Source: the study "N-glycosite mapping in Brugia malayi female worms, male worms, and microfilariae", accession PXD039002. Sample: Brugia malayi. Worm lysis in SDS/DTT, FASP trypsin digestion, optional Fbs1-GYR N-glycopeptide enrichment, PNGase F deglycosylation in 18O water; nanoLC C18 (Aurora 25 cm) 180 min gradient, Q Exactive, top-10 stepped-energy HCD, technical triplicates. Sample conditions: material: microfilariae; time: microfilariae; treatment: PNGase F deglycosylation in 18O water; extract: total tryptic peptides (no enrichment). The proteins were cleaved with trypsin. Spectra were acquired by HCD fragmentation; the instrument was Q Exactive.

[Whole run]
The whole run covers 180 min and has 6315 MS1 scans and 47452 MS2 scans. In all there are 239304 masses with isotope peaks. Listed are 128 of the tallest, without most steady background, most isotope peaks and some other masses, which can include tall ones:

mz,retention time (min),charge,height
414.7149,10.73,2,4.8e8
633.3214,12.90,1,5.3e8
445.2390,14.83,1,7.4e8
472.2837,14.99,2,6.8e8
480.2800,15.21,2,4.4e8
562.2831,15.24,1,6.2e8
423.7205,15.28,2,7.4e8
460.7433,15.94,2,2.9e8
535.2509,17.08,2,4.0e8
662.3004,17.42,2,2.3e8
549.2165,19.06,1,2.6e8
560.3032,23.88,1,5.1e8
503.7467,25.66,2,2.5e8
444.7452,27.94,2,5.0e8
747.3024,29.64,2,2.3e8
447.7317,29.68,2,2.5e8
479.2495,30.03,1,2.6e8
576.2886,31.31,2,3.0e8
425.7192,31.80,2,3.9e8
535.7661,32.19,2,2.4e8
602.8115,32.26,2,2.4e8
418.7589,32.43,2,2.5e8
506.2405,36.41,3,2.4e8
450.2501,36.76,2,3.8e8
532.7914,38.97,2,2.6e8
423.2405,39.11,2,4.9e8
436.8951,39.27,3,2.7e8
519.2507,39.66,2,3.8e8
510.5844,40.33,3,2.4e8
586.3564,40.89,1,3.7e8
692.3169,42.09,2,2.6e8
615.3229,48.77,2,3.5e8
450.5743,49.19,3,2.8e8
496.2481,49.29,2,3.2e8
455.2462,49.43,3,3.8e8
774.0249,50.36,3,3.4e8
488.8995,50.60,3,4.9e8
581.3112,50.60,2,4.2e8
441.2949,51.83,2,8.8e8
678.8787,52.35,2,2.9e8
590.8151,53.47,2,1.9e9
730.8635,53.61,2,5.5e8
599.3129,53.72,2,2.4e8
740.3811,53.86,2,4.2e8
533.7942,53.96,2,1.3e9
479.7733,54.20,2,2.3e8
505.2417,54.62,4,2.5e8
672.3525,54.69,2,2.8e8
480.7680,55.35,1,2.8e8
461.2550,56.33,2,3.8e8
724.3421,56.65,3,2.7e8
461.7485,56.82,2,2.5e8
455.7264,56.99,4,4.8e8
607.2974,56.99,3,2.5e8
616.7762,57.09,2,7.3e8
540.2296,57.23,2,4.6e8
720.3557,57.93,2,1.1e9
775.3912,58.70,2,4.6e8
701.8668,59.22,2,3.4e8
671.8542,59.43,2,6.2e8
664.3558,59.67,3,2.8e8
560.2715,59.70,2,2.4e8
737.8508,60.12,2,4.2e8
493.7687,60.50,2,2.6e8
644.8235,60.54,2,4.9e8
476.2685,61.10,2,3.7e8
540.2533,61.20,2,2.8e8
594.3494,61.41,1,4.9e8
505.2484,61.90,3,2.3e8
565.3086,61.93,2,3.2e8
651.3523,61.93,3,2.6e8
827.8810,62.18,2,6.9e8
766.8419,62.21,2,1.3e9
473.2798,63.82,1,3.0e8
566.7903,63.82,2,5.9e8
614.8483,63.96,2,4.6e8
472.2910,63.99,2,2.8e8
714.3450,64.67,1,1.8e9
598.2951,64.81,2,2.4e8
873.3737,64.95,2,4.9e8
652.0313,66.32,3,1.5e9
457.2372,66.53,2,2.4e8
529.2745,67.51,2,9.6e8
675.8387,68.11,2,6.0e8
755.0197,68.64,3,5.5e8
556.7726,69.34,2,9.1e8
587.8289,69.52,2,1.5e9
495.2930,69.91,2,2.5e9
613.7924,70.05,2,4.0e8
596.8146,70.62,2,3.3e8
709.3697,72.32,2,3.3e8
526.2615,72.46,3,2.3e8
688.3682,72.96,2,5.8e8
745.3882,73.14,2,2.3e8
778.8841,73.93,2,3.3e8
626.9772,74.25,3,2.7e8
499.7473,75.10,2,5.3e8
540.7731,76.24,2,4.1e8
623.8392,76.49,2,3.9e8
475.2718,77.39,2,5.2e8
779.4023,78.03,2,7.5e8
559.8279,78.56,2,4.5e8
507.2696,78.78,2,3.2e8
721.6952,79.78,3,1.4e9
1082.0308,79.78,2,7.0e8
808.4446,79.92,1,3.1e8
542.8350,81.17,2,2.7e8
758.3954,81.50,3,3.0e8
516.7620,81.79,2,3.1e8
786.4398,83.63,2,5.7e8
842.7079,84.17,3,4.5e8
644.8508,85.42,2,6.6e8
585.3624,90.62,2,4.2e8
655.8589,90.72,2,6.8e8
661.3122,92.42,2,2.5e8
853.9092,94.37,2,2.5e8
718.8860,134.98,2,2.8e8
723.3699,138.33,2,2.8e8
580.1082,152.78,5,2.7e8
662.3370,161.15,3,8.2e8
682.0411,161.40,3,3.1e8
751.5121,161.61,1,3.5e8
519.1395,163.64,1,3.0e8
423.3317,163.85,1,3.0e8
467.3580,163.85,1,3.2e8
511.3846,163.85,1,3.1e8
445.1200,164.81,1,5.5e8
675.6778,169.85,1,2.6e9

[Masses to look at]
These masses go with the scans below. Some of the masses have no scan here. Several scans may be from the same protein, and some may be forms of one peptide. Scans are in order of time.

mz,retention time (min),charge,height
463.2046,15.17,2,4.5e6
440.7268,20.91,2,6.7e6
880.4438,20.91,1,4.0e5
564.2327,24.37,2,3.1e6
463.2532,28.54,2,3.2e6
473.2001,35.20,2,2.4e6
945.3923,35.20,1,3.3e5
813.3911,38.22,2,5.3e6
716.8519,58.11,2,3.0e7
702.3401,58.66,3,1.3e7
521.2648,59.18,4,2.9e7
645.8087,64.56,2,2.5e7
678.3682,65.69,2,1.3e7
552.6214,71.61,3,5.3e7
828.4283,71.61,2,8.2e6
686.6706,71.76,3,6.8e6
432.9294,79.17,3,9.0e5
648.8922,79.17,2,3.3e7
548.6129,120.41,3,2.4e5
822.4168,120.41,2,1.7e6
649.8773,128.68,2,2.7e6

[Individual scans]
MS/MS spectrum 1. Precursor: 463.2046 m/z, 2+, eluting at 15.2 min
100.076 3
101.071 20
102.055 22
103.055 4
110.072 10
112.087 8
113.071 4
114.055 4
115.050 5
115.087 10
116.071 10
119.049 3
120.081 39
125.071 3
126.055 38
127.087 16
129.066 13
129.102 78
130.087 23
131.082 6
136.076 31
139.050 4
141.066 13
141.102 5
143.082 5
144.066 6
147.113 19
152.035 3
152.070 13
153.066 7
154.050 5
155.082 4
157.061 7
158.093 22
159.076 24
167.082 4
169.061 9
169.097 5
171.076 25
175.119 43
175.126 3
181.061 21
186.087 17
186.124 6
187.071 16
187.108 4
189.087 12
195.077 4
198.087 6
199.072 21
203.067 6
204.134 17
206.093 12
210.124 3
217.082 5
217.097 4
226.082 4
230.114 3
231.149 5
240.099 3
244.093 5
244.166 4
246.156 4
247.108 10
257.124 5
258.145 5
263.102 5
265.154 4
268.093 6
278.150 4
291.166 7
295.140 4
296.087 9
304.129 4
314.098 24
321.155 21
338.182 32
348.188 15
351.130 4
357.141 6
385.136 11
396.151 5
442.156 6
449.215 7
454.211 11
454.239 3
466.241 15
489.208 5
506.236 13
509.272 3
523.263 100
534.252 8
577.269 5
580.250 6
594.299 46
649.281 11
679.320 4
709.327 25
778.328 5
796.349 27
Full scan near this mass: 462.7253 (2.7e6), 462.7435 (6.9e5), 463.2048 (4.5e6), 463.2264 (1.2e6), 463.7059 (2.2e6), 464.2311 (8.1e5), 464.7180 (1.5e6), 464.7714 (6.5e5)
Hits: {"ESDAGQYR": "very strong"}
Protein: UNC-52/Perlecan, putative (Bm8494, A0A4E9FES7)
Explained peaks:
101.071 Q immonium
102.055 a1
112.087 R-NH3 immonium
136.076 Y immonium
158.093 y1-NH3
175.119 y1
189.087 a2
199.072 b2-H2O
217.082 b2
244.093 DAG internal
257.124 AGQ internal
314.098 b3-H2O
321.155 y2-NH3
338.182 y2
385.136 b4-H2O
442.156 b5-H2O
449.215 y3-NH3
466.241 y3
506.236 y4-NH3
523.263 y4
577.269 y5-NH3
594.299 y5
709.327 y6
Probable co-eluting peptide: KFDADGSGK, charge 2, m/z 462.73; its peaks: y1 147.113, y2 204.134, y3 291.166, y4 348.188, y6 534.252, y7 649.281, y8 796.349

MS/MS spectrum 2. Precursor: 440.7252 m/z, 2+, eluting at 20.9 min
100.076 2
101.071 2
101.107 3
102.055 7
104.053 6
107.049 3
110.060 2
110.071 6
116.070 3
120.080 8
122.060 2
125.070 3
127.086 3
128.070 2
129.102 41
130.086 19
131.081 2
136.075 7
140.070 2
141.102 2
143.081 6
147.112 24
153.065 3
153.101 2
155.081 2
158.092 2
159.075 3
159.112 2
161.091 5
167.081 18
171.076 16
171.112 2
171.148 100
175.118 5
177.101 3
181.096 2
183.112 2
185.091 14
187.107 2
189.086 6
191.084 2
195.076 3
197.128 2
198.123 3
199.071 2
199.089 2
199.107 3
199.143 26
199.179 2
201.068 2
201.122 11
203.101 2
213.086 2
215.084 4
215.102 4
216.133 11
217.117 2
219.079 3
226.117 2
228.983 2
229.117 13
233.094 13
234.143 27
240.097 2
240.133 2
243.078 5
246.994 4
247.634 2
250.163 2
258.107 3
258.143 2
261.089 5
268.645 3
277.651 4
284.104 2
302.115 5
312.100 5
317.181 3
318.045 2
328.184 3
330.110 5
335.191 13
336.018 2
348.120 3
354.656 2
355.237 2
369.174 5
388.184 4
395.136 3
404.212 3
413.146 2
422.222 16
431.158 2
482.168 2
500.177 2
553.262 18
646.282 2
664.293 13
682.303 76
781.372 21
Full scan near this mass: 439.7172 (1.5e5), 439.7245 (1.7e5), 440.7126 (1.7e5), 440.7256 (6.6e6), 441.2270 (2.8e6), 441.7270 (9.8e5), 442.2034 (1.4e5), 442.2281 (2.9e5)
Hits: {"VVEMSTSK": "very strong"}
Protein: Eukaryotic translation initiation factor 5A (Bm5596, A0A1I9GCK2)
Explained peaks:
101.107 K immonium
102.055 E immonium
104.053 M immonium
129.102 y1-H2O
130.086 y1-NH3
147.112 y1
161.091 ST-CO internal
171.076 ST-H2O internal
171.148 a2
189.086 ST internal
191.084 MS-CO internal
199.143 b2
201.068 MS-H2O internal
201.122 VE-CO internal
203.101 y4-NH3++
216.133 y2-H2O
217.117 y2-NH3
219.079 MS internal
229.117 VE internal
233.094 EM-CO internal
234.143 y2
243.078 EM-H2O internal
261.089 EM internal
317.181 y3-H2O
328.184 b3
330.110 EMS-H2O internal
335.191 y3
348.120 EMS internal
404.212 y4-H2O
422.222 y4
553.262 y5
664.293 y6-H2O
682.303 y6
781.372 y7

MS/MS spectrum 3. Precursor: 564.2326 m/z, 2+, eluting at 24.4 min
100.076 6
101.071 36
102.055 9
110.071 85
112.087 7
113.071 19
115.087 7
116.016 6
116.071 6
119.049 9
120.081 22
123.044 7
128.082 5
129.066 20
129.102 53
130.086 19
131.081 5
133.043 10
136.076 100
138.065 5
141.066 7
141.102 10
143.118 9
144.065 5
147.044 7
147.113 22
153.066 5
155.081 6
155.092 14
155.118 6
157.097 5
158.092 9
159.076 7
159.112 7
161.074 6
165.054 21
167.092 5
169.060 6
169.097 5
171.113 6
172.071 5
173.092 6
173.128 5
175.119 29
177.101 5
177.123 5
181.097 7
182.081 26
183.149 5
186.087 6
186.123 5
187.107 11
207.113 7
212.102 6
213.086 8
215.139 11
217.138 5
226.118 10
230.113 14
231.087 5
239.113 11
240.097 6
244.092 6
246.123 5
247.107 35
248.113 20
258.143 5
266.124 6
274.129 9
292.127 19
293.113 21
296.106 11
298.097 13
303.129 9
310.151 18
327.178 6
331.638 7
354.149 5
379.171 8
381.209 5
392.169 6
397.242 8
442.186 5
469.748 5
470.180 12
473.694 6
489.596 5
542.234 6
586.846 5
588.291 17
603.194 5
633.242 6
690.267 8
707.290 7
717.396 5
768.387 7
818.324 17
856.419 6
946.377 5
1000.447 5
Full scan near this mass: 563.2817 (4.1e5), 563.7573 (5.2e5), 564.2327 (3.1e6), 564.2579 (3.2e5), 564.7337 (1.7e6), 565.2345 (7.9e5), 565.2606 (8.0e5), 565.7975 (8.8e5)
Hits: {"ATHC(cam)YGQQY": "strong"}
Protein: UNC-52/Perlecan, putative (Bm8494, A0A4E9FES7)
Explained peaks:
101.071 Q immonium
110.071 H immonium
133.043 C(cam) immonium
136.076 Y immonium
155.081 b2-H2O
173.092 b2
182.081 y1
292.127 y2-H2O
293.113 y2-NH3
310.151 b3
442.186 a4
470.180 b4
473.694 b8++
633.242 b5
690.267 b6
818.324 b7
946.377 b8

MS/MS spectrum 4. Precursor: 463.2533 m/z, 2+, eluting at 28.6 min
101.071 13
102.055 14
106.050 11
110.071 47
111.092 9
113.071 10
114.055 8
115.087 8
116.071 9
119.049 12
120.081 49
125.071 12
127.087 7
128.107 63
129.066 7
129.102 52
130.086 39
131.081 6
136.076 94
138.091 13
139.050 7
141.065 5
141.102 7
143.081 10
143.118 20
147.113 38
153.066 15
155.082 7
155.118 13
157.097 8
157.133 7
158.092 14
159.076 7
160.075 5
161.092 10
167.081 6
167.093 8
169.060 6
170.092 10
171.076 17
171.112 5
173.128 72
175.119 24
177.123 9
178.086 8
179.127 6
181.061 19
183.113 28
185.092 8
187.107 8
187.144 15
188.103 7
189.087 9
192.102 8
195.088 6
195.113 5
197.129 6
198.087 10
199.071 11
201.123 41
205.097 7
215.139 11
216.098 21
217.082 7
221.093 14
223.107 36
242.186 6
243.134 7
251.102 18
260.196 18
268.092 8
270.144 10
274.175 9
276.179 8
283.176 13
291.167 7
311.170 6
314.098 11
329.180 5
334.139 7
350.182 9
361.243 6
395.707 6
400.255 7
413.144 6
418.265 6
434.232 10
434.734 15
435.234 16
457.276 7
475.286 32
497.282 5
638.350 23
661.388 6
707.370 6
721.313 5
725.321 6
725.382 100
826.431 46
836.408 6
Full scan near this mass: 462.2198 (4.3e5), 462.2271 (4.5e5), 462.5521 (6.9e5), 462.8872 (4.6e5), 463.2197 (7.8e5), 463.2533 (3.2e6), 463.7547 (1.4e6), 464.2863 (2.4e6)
Hits: {"VTSYGGTLK": "very strong"}
Protein: UNC-52/Perlecan, putative (Bm8494, A0A4E9FES7)
Explained peaks:
129.102 y1-H2O
130.086 y1-NH3
136.076 Y immonium
147.113 y1
173.128 a2
183.113 b2-H2O
198.087 GGT-H2O internal
201.123 b2
216.098 GGT internal
242.186 y2-H2O
260.196 y2
270.144 b3-H2O
329.180 GGTL internal
361.243 y3
400.255 y4-H2O
418.265 y4
457.276 y5-H2O
475.286 y5
638.350 y6
707.370 y7-H2O
725.382 y7
826.431 y8

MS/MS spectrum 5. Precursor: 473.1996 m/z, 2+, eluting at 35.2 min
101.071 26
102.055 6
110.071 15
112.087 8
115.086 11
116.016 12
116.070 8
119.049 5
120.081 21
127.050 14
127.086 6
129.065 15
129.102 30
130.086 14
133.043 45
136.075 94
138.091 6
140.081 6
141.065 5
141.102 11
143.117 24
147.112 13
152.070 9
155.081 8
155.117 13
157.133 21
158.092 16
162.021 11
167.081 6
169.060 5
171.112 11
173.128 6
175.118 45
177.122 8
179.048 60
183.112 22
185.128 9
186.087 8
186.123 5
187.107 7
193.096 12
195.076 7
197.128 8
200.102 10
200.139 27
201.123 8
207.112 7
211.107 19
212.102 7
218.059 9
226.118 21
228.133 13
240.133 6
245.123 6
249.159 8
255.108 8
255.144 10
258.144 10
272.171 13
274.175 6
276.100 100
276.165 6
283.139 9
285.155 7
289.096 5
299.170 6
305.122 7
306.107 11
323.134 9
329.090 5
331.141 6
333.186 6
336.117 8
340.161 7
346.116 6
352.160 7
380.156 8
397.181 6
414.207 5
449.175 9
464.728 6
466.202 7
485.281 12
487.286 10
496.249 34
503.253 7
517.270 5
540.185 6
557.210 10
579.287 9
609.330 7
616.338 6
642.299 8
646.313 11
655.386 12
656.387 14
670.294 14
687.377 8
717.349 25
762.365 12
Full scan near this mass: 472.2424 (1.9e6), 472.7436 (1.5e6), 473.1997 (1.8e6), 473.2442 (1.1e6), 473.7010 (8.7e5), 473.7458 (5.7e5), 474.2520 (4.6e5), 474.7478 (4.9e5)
Hits: {"NPQGC(cam)IPC(cam)": "very strong"}
Protein: UNC-52/Perlecan, putative (Bm8494, A0A4E9FES7)
Explained peaks:
101.071 Q immonium
133.043 C(cam) immonium
179.048 y1
195.076 b2-NH3
212.102 b2
276.100 y2
323.134 b3-NH3
340.161 b3
380.156 b4-NH3
397.181 b4
540.185 b5-NH3
557.210 b5
642.299 a6
670.294 b6

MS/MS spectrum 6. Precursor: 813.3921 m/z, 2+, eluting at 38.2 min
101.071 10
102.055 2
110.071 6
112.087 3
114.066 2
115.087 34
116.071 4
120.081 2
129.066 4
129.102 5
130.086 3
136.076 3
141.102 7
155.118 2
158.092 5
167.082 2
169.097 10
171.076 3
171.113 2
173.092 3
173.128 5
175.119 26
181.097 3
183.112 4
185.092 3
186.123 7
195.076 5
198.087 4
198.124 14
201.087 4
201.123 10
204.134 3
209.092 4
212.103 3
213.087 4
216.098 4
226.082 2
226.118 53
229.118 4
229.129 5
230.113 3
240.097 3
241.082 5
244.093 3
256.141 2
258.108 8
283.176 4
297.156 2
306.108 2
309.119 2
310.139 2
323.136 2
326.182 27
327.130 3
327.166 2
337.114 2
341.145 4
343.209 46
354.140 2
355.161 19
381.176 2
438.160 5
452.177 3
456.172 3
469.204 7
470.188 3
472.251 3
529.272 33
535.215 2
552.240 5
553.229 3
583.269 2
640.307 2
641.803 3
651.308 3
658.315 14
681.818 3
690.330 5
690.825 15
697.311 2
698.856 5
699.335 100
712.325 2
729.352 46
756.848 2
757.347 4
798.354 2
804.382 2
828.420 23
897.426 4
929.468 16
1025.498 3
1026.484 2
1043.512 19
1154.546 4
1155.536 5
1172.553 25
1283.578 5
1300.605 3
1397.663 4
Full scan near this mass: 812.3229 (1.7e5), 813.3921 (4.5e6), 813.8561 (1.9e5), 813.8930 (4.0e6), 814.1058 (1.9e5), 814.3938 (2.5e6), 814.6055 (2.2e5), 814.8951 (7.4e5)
Hits: {"IDPQENTVAEGEPAR": "very strong"}
Protein: UNC-52/Perlecan, putative (Bm8494, A0A4E9FES7)
Explained peaks:
101.071 Q immonium
102.055 E immonium
112.087 R-NH3 immonium
141.102 PA-CO internal
158.092 y1-NH3
169.097 PA internal
171.113 VA internal
173.092 AE-CO internal
175.119 y1
185.092 DP-CO internal
198.087 NT-H2O internal
198.124 PQ-CO internal
201.087 AE internal
201.123 a2
213.087 DP internal
216.098 NT internal
226.082 EN-H2O internal
226.118 PQ internal
229.118 b2
229.129 y2-NH3
230.113 QE-CO internal
240.097 QE-H2O internal
244.093 EN internal
258.108 QE internal
326.182 y3-NH3
341.145 DPQ internal
343.209 y3
355.161 PQE internal
469.204 PQEN internal
470.188 DPQE internal
472.251 y4
529.272 y5
583.269 b5
640.307 y6-H2O
641.803 y12-H2O++
658.315 y6
690.330 y13-H2O++
690.825 y13-NH3++
697.311 b6
699.335 y13++
712.325 y7-NH3
729.352 y7
756.848 y14++
757.347 y14++ iso1
798.354 b7
804.382 precursor-H2O++
828.420 y8
897.426 b8
929.468 y9
1025.498 y10-H2O
1026.484 y10-NH3
1043.512 y10
1155.536 y11-NH3
1172.553 y11
1283.578 b12
1300.605 y12
1397.663 y13

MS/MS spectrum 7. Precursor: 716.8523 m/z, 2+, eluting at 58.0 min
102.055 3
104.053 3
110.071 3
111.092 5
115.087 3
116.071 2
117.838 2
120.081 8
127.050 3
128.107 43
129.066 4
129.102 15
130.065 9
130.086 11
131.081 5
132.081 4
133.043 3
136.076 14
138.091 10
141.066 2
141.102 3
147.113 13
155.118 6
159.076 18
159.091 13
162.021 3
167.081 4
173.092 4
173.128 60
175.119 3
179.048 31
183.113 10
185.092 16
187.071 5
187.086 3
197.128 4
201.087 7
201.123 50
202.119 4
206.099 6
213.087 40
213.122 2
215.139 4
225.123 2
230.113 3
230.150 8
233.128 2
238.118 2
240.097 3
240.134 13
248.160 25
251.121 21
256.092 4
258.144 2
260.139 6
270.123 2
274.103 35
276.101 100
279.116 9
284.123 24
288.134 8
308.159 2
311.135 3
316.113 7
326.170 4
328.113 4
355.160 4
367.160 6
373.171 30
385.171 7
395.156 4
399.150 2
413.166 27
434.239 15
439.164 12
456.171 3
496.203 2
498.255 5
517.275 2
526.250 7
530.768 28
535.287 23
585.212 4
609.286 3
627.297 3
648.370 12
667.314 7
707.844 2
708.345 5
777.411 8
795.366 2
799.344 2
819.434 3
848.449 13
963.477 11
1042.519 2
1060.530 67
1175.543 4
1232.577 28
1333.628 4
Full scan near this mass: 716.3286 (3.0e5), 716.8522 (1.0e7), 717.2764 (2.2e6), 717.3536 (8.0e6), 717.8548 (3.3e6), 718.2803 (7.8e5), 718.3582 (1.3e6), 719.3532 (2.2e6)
Hits: {"VTGDPDAEITWTK": "very strong"}
Protein: UNC-52/Perlecan, putative (Bm8494, A0A4E9FES7)
Explained peaks:
102.055 E immonium
129.102 y1-H2O
130.086 y1-NH3
131.081 TG-CO internal
141.066 TG-H2O internal
147.113 y1
159.076 TG internal
159.091 W immonium
173.092 AE-CO internal
173.128 a2
183.113 b2-H2O
185.092 DP-CO internal
187.071 DA internal
197.128 IT-H2O internal
201.087 AE internal
201.123 b2
213.087 DP internal
215.139 IT internal
230.150 a3
240.134 b3-H2O
248.160 y2
256.092 TGD-H2O internal
258.144 b3
260.139 TW-CO internal
270.123 TW-H2O internal
274.103 TGD internal
284.123 PDA internal
288.134 TW internal
316.113 DAE internal
328.113 DPD internal
355.160 b4-H2O
373.171 b4
399.150 DPDA internal
413.166 PDAE internal
434.239 y3
517.275 y4-H2O
526.250 PDAEI internal
530.768 y9++
535.287 y4
627.297 PDAEIT internal
648.370 y5
667.314 y12++
707.844 precursor-H2O++
777.411 y6
848.449 y7
963.477 y8
1042.519 y9-H2O
1060.530 y9
1232.577 y11
1333.628 y12

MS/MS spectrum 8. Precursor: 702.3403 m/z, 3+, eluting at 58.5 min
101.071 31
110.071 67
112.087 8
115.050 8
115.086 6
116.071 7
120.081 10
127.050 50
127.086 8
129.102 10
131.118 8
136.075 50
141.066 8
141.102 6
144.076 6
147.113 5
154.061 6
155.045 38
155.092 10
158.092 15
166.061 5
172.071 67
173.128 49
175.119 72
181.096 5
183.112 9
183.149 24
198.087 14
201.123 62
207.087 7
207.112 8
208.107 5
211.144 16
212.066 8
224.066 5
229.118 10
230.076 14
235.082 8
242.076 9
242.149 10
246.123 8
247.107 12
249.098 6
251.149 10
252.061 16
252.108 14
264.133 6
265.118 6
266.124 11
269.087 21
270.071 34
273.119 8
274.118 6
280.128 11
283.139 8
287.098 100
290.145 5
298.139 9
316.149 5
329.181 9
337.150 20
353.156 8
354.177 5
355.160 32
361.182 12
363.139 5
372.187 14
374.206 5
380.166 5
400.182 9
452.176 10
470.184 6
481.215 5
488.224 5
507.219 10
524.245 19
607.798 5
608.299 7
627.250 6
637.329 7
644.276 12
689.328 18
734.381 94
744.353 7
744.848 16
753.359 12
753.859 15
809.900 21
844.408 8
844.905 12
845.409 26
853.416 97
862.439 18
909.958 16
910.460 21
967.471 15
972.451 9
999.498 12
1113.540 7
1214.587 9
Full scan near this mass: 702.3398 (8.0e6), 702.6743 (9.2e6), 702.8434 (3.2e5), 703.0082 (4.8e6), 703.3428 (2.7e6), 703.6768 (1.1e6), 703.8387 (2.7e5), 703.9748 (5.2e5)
Hits: {"GNDISLQYTNHQPIYADR": "very strong"}
Protein: UNC-52/Perlecan, putative (Bm8494, A0A4E9FES7)
Explained peaks:
101.071 Q immonium
110.071 H immonium
112.087 R-NH3 immonium
136.075 Y immonium
144.076 a2
154.061 b2-H2O
155.045 b2-NH3
158.092 y1-NH3
172.071 b2
173.128 IS-CO internal
175.119 y1
181.096 y3++
183.112 IS-H2O internal
183.149 PI-CO internal
201.123 IS internal
211.144 PI internal
229.118 DI internal
230.076 ND internal
242.149 LQ internal
247.107 YT-H2O internal
252.108 NH internal
265.118 YT internal
266.124 HQ internal
269.087 b3-H2O
270.071 b3-NH3
273.119 y2-NH3
287.098 b3
290.145 y2
298.139 DIS-H2O internal
316.149 DIS internal
329.181 SLQ internal
353.156 TNH internal
361.182 y3
372.187 a4
374.206 PIY internal
380.166 NHQ internal
400.182 b4
470.184 b5-NH3
481.215 TNHQ internal
507.219 y4-NH3
524.245 y4
607.798 y10++
608.299 y10++ iso1
637.329 y5
689.328 y11++
734.381 y6
744.353 y12-H2O++
744.848 y12-NH3++
753.359 y12++
753.859 y12++ iso1
809.900 y13++
844.408 y14-H2O++
844.905 y14-NH3++
845.409 y7-NH3
853.416 y14++
862.439 y7
909.958 y15++
910.460 y15++ iso1
967.471 y16++
999.498 y8
1113.540 y9
1214.587 y10

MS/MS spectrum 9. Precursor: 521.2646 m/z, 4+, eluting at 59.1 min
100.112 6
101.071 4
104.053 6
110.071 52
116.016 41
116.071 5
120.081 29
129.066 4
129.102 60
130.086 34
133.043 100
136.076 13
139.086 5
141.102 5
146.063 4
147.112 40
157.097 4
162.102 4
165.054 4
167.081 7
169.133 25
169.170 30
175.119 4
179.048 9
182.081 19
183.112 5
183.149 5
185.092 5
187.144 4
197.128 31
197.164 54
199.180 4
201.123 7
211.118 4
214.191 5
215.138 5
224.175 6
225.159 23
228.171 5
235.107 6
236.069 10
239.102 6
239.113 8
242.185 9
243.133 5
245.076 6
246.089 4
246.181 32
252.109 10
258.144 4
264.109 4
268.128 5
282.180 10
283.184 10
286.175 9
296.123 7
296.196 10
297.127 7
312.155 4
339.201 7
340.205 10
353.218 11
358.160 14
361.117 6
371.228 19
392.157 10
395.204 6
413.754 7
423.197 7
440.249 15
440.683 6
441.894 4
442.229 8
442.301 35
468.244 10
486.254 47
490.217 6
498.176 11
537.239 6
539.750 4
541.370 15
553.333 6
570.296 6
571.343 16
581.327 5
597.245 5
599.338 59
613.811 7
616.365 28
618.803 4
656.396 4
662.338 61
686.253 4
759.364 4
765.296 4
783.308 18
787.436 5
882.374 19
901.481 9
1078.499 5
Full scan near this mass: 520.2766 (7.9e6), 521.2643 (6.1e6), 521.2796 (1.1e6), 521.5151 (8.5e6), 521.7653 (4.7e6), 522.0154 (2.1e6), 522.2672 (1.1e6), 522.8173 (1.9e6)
Hits: {"KLEDIC(cam)PSTHNMDVPVVK": "very strong"}
Protein: Eukaryotic translation initiation factor 5A (Bm5596, A0A1I9GCK2)
Explained peaks:
104.053 M immonium
110.071 H immonium
129.102 y1-H2O
130.086 y1-NH3
133.043 C(cam) immonium
147.112 y1
214.191 a2
224.175 b2-H2O
225.159 b2-NH3
228.171 y2-H2O
242.185 b2
246.181 y2
296.196 VPV internal
312.155 DVP internal
353.218 b3-H2O
358.160 LED internal
361.117 NMD internal
371.228 b3
423.197 PSTH internal
441.894 y12+++
442.301 y4
468.244 b4-H2O
486.254 b4
498.176 HNMD internal
537.239 PSTHN internal
541.370 y5
570.296 y10++
571.343 a5
581.327 b5-H2O
599.338 b5
613.811 y11++
656.396 y6
662.338 y12++
759.364 b6
787.436 y7
901.481 y8

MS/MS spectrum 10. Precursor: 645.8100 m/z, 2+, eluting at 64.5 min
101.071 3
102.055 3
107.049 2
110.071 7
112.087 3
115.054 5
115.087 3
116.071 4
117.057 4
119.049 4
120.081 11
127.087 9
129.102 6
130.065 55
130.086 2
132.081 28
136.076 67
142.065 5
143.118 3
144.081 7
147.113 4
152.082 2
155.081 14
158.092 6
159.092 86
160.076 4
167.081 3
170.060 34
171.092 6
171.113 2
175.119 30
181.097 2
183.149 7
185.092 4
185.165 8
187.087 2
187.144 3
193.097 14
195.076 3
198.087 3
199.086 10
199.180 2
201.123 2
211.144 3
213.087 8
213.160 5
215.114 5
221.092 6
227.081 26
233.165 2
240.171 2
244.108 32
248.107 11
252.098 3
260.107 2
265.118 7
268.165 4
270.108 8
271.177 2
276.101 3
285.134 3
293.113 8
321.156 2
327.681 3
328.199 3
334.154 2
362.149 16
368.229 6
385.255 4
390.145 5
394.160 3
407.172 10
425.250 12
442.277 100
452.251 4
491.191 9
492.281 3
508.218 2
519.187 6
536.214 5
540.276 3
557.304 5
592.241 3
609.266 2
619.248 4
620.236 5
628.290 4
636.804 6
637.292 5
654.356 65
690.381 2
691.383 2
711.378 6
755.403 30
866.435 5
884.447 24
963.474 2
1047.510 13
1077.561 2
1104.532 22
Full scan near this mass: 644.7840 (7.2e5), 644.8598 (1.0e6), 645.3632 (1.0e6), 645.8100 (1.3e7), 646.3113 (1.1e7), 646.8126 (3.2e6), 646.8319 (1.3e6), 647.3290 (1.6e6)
Hits: {"WGYETPDGPLR": "very strong"}
Protein: UNC-52/Perlecan, putative (Bm8494, A0A4E9FES7)
Explained peaks:
102.055 E immonium
112.087 R-NH3 immonium
127.087 GP-CO internal
136.076 Y immonium
155.081 GP internal
158.092 y1-NH3
159.092 W immonium
175.119 y1
183.149 PL-CO internal
185.092 PD-CO internal
193.097 GY-CO internal
211.144 PL internal
213.087 PD internal
221.092 GY internal
244.108 b2
265.118 YE-CO internal
268.165 GPL internal
270.108 PDG internal
271.177 y2-NH3
293.113 YE internal
327.681 y6++
368.229 y3-NH3
385.255 y3
394.160 YET internal
407.172 b3
425.250 y4-NH3
442.277 y4
508.218 a4
536.214 b4
540.276 y5-NH3
557.304 y5
619.248 b5-H2O
636.804 precursor-H2O++
637.292 precursor-NH3++
654.356 y6
755.403 y7
866.435 y8-H2O
884.447 y8
1047.510 y9
1104.532 y10

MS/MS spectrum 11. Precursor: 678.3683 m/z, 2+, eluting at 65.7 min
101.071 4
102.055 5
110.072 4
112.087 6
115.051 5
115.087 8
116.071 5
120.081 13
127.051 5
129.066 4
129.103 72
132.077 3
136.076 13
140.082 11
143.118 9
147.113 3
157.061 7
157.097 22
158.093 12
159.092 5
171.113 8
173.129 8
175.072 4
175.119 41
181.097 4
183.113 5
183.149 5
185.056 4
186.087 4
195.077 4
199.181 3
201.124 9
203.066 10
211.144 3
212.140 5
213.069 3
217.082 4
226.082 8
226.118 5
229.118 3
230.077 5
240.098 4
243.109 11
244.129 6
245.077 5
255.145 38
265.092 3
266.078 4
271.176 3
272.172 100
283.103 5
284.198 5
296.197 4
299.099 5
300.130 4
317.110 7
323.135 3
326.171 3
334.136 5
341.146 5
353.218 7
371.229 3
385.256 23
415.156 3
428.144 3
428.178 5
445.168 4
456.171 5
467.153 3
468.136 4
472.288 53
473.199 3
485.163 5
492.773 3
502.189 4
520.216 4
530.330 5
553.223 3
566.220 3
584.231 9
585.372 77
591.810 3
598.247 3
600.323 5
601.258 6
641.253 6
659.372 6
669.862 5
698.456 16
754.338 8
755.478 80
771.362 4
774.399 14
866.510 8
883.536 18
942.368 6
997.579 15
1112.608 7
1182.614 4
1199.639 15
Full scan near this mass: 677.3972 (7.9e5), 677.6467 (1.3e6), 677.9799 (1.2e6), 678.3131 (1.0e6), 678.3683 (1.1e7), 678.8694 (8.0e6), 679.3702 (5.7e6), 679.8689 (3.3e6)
Hits: {"GVSDNQGILSIPR": "very strong"}
Protein: UNC-52/Perlecan, putative (Bm8494, A0A4E9FES7)
Explained peaks:
101.071 Q immonium
112.087 R-NH3 immonium
129.103 a2
143.118 GI-CO internal
157.097 b2
158.093 y1-NH3
171.113 GI internal
173.129 LS-CO internal
175.072 SD-CO internal
175.119 y1
183.113 LS-H2O internal
183.149 IP-CO internal
185.056 SD-H2O internal
186.087 QG internal
201.124 LS internal
203.066 SD internal
211.144 IP internal
226.118 b3-H2O
230.077 DN internal
243.109 NQ internal
244.129 b3
255.145 y2-NH3
272.172 y2
284.198 GIL internal
299.099 SDN-H2O internal
300.130 NQG internal
317.110 SDN internal
341.146 b4-H2O
371.229 GILS internal
385.256 y3
415.156 DNQG internal
445.168 SDNQ internal
456.171 b5-NH3
472.288 y4
473.199 b5
584.231 b6-NH3
585.372 y5
591.810 y11-NH3++
600.323 y11++
601.258 b6
641.253 b7-NH3
698.456 y6
754.338 b8-NH3
755.478 y7
771.362 b8
866.510 y8-NH3
883.536 y8
997.579 y9
1112.608 y10
1182.614 y11-NH3
1199.639 y11

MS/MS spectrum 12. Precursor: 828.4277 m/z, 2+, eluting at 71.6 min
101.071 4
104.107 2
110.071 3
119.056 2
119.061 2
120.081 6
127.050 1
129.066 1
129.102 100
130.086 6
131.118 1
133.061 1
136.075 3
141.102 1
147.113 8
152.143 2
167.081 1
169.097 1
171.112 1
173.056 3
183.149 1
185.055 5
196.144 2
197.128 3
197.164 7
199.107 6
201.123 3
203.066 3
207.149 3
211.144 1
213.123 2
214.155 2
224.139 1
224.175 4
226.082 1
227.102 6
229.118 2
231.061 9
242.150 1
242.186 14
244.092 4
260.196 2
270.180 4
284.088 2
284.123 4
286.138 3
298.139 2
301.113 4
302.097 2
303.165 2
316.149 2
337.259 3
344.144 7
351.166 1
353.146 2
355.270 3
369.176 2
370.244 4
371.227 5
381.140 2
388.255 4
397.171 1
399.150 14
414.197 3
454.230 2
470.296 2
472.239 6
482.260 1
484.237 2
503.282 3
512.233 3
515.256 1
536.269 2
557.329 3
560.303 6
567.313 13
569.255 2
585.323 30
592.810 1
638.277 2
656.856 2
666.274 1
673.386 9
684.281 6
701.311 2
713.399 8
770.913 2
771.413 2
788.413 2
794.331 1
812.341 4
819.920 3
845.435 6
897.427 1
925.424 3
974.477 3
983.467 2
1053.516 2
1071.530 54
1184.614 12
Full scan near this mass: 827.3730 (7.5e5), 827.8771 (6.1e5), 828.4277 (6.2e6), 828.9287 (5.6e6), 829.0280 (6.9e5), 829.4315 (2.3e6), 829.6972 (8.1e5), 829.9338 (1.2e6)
Hits: {"DDLKLPEGDLGDQIK": "very strong"}
Protein: Eukaryotic translation initiation factor 5A (Bm5596, A0A1I9GCK2)
Explained peaks:
101.071 Q immonium
129.102 y1-H2O
130.086 y1-NH3
147.113 y1
171.112 LG internal
173.056 GD internal
183.149 LP-CO internal
199.107 PE-CO internal
201.123 DL-CO internal
203.066 a2
211.144 LP internal
214.155 QI-CO internal
227.102 PE internal
229.118 DL internal
231.061 b2
242.150 QI internal
242.186 y2-H2O
244.092 DQ internal
260.196 y2
284.088 EGD-H2O internal
284.123 PEG internal
286.138 GDL internal
301.113 GDQ internal
302.097 EGD internal
316.149 a3
344.144 b3
355.270 LKL internal
370.244 y3-H2O
371.227 y3-NH3
388.255 y3
399.150 PEGD internal
414.197 LGDQ internal
454.230 b4-H2O
470.296 DLKL internal
472.239 b4
503.282 y4
512.233 PEGDL internal
536.269 y10++
557.329 a5
560.303 y5
567.313 b5-H2O
569.255 PEGDLG internal
585.323 b5
592.810 y11++
656.856 y12++
673.386 y6
713.399 y13++
770.913 y14++
771.413 y14++ iso1
788.413 y7
819.920 precursor-NH3++
845.435 y8
974.477 y9
983.467 b9
1053.516 y10-H2O
1071.530 y10
1184.614 y11

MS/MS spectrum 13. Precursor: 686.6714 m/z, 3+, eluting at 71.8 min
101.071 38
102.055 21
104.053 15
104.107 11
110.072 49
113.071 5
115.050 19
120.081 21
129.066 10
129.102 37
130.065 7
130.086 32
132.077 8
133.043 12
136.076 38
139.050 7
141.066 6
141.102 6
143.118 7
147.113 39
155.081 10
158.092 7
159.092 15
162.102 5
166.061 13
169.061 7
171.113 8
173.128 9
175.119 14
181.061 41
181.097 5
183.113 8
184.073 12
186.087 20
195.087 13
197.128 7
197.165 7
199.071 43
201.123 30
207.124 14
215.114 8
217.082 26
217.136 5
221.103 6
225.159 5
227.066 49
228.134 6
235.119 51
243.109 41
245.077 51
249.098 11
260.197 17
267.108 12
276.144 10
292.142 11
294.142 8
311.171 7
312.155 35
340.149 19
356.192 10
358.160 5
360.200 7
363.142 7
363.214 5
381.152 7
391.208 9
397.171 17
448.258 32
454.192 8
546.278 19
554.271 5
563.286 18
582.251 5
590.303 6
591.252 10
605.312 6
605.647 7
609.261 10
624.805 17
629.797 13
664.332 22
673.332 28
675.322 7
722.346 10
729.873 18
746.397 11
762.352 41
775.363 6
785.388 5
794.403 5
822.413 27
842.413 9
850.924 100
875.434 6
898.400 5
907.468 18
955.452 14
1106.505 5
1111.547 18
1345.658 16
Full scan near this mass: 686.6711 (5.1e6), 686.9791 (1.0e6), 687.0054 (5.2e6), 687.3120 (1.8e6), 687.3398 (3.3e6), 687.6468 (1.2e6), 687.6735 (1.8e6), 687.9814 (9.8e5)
Hits: {"EDIGGQLPHGVYQTDGMLK": "very strong"}
Protein: UNC-52/Perlecan, putative (Bm8494, A0A4E9FES7)
Explained peaks:
101.071 Q immonium
102.055 a1
104.053 M immonium
110.072 H immonium
115.050 GG internal
129.102 y1-H2O
130.086 y1-NH3
136.076 Y immonium
143.118 IG-CO internal
147.113 y1
158.092 GQ-CO internal
171.113 IG internal
186.087 GQ internal
195.087 HG internal
207.124 PH-CO internal
217.082 a2
227.066 b2-H2O
228.134 IGG internal
235.119 PH internal
243.109 GGQ internal
245.077 b2
260.197 y2
292.142 PHG internal
340.149 b3-H2O
356.192 IGGQ internal
358.160 b3
391.208 PHGV internal
397.171 b4-H2O
448.258 y4
454.192 b5-H2O
554.271 PHGVY internal
563.286 y5
582.251 b6-H2O
605.312 y17+++
605.647 y17+++ iso1
624.805 y11++
664.332 y6
673.332 y12++
729.873 y13++
775.363 y7-NH3
785.388 y14-NH3++
822.413 y15++
842.413 y16-NH3++
850.924 y16++
907.468 y17++
955.452 y8
1111.547 y10
1345.658 y12

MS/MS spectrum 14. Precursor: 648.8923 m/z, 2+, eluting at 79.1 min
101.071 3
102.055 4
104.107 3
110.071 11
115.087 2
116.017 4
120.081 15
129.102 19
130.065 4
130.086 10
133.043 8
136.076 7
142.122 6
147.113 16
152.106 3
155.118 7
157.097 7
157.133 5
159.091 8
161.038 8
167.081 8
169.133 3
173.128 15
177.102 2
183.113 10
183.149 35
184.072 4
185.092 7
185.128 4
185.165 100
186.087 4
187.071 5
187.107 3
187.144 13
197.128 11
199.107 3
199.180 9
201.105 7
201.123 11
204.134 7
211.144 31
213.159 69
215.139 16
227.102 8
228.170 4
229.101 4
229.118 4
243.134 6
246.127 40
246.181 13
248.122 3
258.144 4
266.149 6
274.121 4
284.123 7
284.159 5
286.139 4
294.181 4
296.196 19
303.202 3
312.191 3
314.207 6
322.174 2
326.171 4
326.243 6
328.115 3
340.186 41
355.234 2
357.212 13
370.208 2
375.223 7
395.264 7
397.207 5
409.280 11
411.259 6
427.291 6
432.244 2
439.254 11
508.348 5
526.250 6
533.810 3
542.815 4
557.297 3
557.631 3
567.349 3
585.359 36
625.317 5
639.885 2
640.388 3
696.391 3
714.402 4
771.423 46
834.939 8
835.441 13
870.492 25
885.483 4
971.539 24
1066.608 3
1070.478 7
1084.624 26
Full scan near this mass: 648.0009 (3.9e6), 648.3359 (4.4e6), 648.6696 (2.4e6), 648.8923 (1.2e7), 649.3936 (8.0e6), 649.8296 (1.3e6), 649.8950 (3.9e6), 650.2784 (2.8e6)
Hits: {"IVLTVGEPLEVK": "very strong"}
Protein: UNC-52/Perlecan, putative (Bm8494, A0A4E9FES7)
Explained peaks:
102.055 E immonium
129.102 y1-H2O
130.086 y1-NH3
147.113 y1
157.097 VG internal
173.128 TV-CO internal
183.113 TV-H2O internal
183.149 PL-CO internal
185.165 a2
187.071 GE internal
187.144 LT-CO internal
197.128 LT-H2O internal
199.107 EP-CO internal
201.123 TV internal
211.144 PL internal
213.159 b2
215.139 LT internal
227.102 EP internal
228.170 y2-H2O
229.118 EV internal
243.134 LE internal
246.181 y2
258.144 TVG internal
284.123 GEP internal
286.139 VGE internal
296.196 VLT-H2O internal
314.207 VLT internal
322.174 EPL-H2O internal
326.243 b3
340.186 EPL internal
357.212 y3-H2O
375.223 y3
397.207 GEPL internal
409.280 b4-H2O
427.291 b4
439.254 PLEV internal
508.348 b5-H2O
533.810 y10-H2O++
542.815 y10++
567.349 y5-H2O
585.359 y5
639.885 precursor-H2O++
640.388 precursor-H2O++ iso1
696.391 y6-H2O
714.402 y6
771.423 y7
870.492 y8
971.539 y9
1066.608 y10-H2O
1084.624 y10

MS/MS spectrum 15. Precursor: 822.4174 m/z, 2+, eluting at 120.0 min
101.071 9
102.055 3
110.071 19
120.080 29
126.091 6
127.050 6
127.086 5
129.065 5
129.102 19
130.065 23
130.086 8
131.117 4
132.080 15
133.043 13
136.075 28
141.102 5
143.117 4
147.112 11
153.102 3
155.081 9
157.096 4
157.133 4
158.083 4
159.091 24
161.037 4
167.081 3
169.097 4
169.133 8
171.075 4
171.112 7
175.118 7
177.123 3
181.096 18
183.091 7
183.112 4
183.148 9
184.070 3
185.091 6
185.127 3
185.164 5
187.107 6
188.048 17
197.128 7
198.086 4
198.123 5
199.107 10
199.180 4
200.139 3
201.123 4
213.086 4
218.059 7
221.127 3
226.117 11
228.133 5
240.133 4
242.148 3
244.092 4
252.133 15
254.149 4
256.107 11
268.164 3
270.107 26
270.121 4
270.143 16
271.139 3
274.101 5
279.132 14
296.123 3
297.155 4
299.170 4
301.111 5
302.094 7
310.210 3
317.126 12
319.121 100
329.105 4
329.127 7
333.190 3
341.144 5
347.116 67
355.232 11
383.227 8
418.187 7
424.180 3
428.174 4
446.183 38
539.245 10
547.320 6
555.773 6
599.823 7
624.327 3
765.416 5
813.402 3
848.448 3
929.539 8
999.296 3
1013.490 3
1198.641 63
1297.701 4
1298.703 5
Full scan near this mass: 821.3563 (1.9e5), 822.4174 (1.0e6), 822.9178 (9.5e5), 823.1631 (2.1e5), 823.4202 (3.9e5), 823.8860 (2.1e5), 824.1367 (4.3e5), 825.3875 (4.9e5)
Hits: {"C(cam)WVPGDPTAILTWK": "strong"}
Protein: UNC-52/Perlecan, putative (Bm8494, A0A4E9FES7)
Explained peaks:
129.102 y1-H2O
130.086 y1-NH3
133.043 a1
147.112 y1
159.091 W immonium
252.133 PTA-H2O internal
254.149 VPG internal
270.107 PGD internal
270.143 PTA internal
319.121 a2
329.105 b2-H2O
333.190 y2
347.116 b2
383.227 PTAI internal
418.187 a3
428.174 b3-H2O
446.183 b3
539.245 PGDPTA internal
547.320 y4
599.823 y11++
813.402 precursor-H2O++
929.539 y8
1198.641 y11
1297.701 y12
1298.703 y12 iso1

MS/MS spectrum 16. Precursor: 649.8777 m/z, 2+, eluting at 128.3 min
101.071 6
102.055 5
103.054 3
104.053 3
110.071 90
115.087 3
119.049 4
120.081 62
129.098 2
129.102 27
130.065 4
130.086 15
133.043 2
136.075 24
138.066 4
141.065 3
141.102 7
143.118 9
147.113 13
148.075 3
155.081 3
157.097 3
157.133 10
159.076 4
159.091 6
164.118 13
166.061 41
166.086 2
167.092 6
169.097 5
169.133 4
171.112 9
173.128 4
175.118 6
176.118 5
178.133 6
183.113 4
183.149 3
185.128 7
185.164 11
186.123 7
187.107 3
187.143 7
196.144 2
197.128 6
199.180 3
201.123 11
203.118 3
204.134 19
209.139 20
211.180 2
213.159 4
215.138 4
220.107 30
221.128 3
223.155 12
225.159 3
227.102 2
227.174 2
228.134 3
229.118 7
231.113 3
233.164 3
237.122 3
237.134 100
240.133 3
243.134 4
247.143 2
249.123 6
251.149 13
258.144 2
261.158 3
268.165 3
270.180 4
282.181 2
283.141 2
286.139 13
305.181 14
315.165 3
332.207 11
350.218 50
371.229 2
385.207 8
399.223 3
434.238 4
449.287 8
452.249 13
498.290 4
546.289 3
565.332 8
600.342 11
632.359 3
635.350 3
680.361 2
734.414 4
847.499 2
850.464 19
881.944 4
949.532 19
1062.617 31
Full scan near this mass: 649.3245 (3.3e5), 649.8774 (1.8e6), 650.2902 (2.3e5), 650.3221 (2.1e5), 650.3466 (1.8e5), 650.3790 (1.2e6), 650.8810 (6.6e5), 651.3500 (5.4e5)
Hits: {"VHLVGLDIFTGK": "moderate", "VHLVGIDIFTGK": "very weak"}
Protein: Eukaryotic translation initiation factor 5A (Bm5596, A0A1I9GCK2)
Explained peaks (best match):
110.071 H immonium
120.081 F immonium
129.102 y1-H2O
130.086 y1-NH3
141.065 TG-H2O internal
143.118 GL-CO internal
147.113 y1
157.097 VG internal
159.076 TG internal
171.112 GL internal
185.164 LV-CO internal
186.123 y2-H2O
187.107 y2-NH3
201.123 LD-CO internal
204.134 y2
209.139 a2
213.159 LV internal
221.128 FT-CO internal
223.155 HL-CO internal
229.118 LD internal
231.113 FT-H2O internal
233.164 IF-CO internal
237.134 b2
249.123 FT internal
251.149 HL internal
261.158 IF internal
270.180 LVG internal
286.139 GLD internal
305.181 y3
332.207 b3-H2O
350.218 b3
385.207 VGLD internal
399.223 GLDI internal
434.238 y4-H2O
449.287 b4
452.249 y4
565.332 y5
600.342 y11++
680.361 y6
734.414 b7
847.499 b8
850.464 y8
949.532 y9
1062.617 y10

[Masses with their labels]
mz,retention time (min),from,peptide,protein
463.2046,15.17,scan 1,ESDAGQYR,"UNC-52/Perlecan, putative (A0A4E9FES7)"
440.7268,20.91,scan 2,VVEMSTSK,Eukaryotic translation initiation factor 5A (A0A1I9GCK2)
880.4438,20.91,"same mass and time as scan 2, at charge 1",VVEMSTSK,Eukaryotic translation initiation factor 5A (A0A1I9GCK2)
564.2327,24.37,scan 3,ATHC(cam)YGQQY,"UNC-52/Perlecan, putative (A0A4E9FES7)"
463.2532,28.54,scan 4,VTSYGGTLK,"UNC-52/Perlecan, putative (A0A4E9FES7)"
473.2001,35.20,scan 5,NPQGC(cam)IPC(cam),"UNC-52/Perlecan, putative (A0A4E9FES7)"
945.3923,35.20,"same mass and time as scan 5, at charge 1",NPQGC(cam)IPC(cam),"UNC-52/Perlecan, putative (A0A4E9FES7)"
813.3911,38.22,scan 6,IDPQENTVAEGEPAR,"UNC-52/Perlecan, putative (A0A4E9FES7)"
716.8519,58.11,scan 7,VTGDPDAEITWTK,"UNC-52/Perlecan, putative (A0A4E9FES7)"
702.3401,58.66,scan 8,GNDISLQYTNHQPIYADR,"UNC-52/Perlecan, putative (A0A4E9FES7)"
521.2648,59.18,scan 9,KLEDIC(cam)PSTHNMDVPVVK,Eukaryotic translation initiation factor 5A (A0A1I9GCK2)
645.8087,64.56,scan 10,WGYETPDGPLR,"UNC-52/Perlecan, putative (A0A4E9FES7)"
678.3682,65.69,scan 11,GVSDNQGILSIPR,"UNC-52/Perlecan, putative (A0A4E9FES7)"
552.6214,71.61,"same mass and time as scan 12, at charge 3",DDLKLPEGDLGDQIK,Eukaryotic translation initiation factor 5A (A0A1I9GCK2)
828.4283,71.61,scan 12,DDLKLPEGDLGDQIK,Eukaryotic translation initiation factor 5A (A0A1I9GCK2)
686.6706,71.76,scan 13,EDIGGQLPHGVYQTDGMLK,"UNC-52/Perlecan, putative (A0A4E9FES7)"
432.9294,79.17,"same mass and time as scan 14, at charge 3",IVLTVGEPLEVK,"UNC-52/Perlecan, putative (A0A4E9FES7)"
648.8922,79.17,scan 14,IVLTVGEPLEVK,"UNC-52/Perlecan, putative (A0A4E9FES7)"
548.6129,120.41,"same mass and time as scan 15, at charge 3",C(cam)WVPGDPTAILTWK,"UNC-52/Perlecan, putative (A0A4E9FES7)"
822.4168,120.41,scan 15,C(cam)WVPGDPTAILTWK,"UNC-52/Perlecan, putative (A0A4E9FES7)"
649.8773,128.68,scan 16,VHLVGLDIFTGK (I or L uncertain),Eukaryotic translation initiation factor 5A (A0A1I9GCK2)

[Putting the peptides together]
- Scans 1, 3, 4, 5, 6, 7, 8, 10, 11, 13, 14 and 15: 12 peptides of UNC-52/Perlecan, putative (Bm8494, A0A4E9FES7). These scans cover residues 590-598, 705-712, 794-802, 823-840, 1192-1199, 1266-1284, 1325-1339, 1342-1355, 1457-1469, 1923-1933, 2083-2094 and 2471-2483 of its 3391 residues.
- Scans 2, 9, 12 and 16: 4 peptides of Eukaryotic translation initiation factor 5A (Bm5596, A0A1I9GCK2). These scans cover residues 43-50, 59-88 and 115-129 of its 164 residues.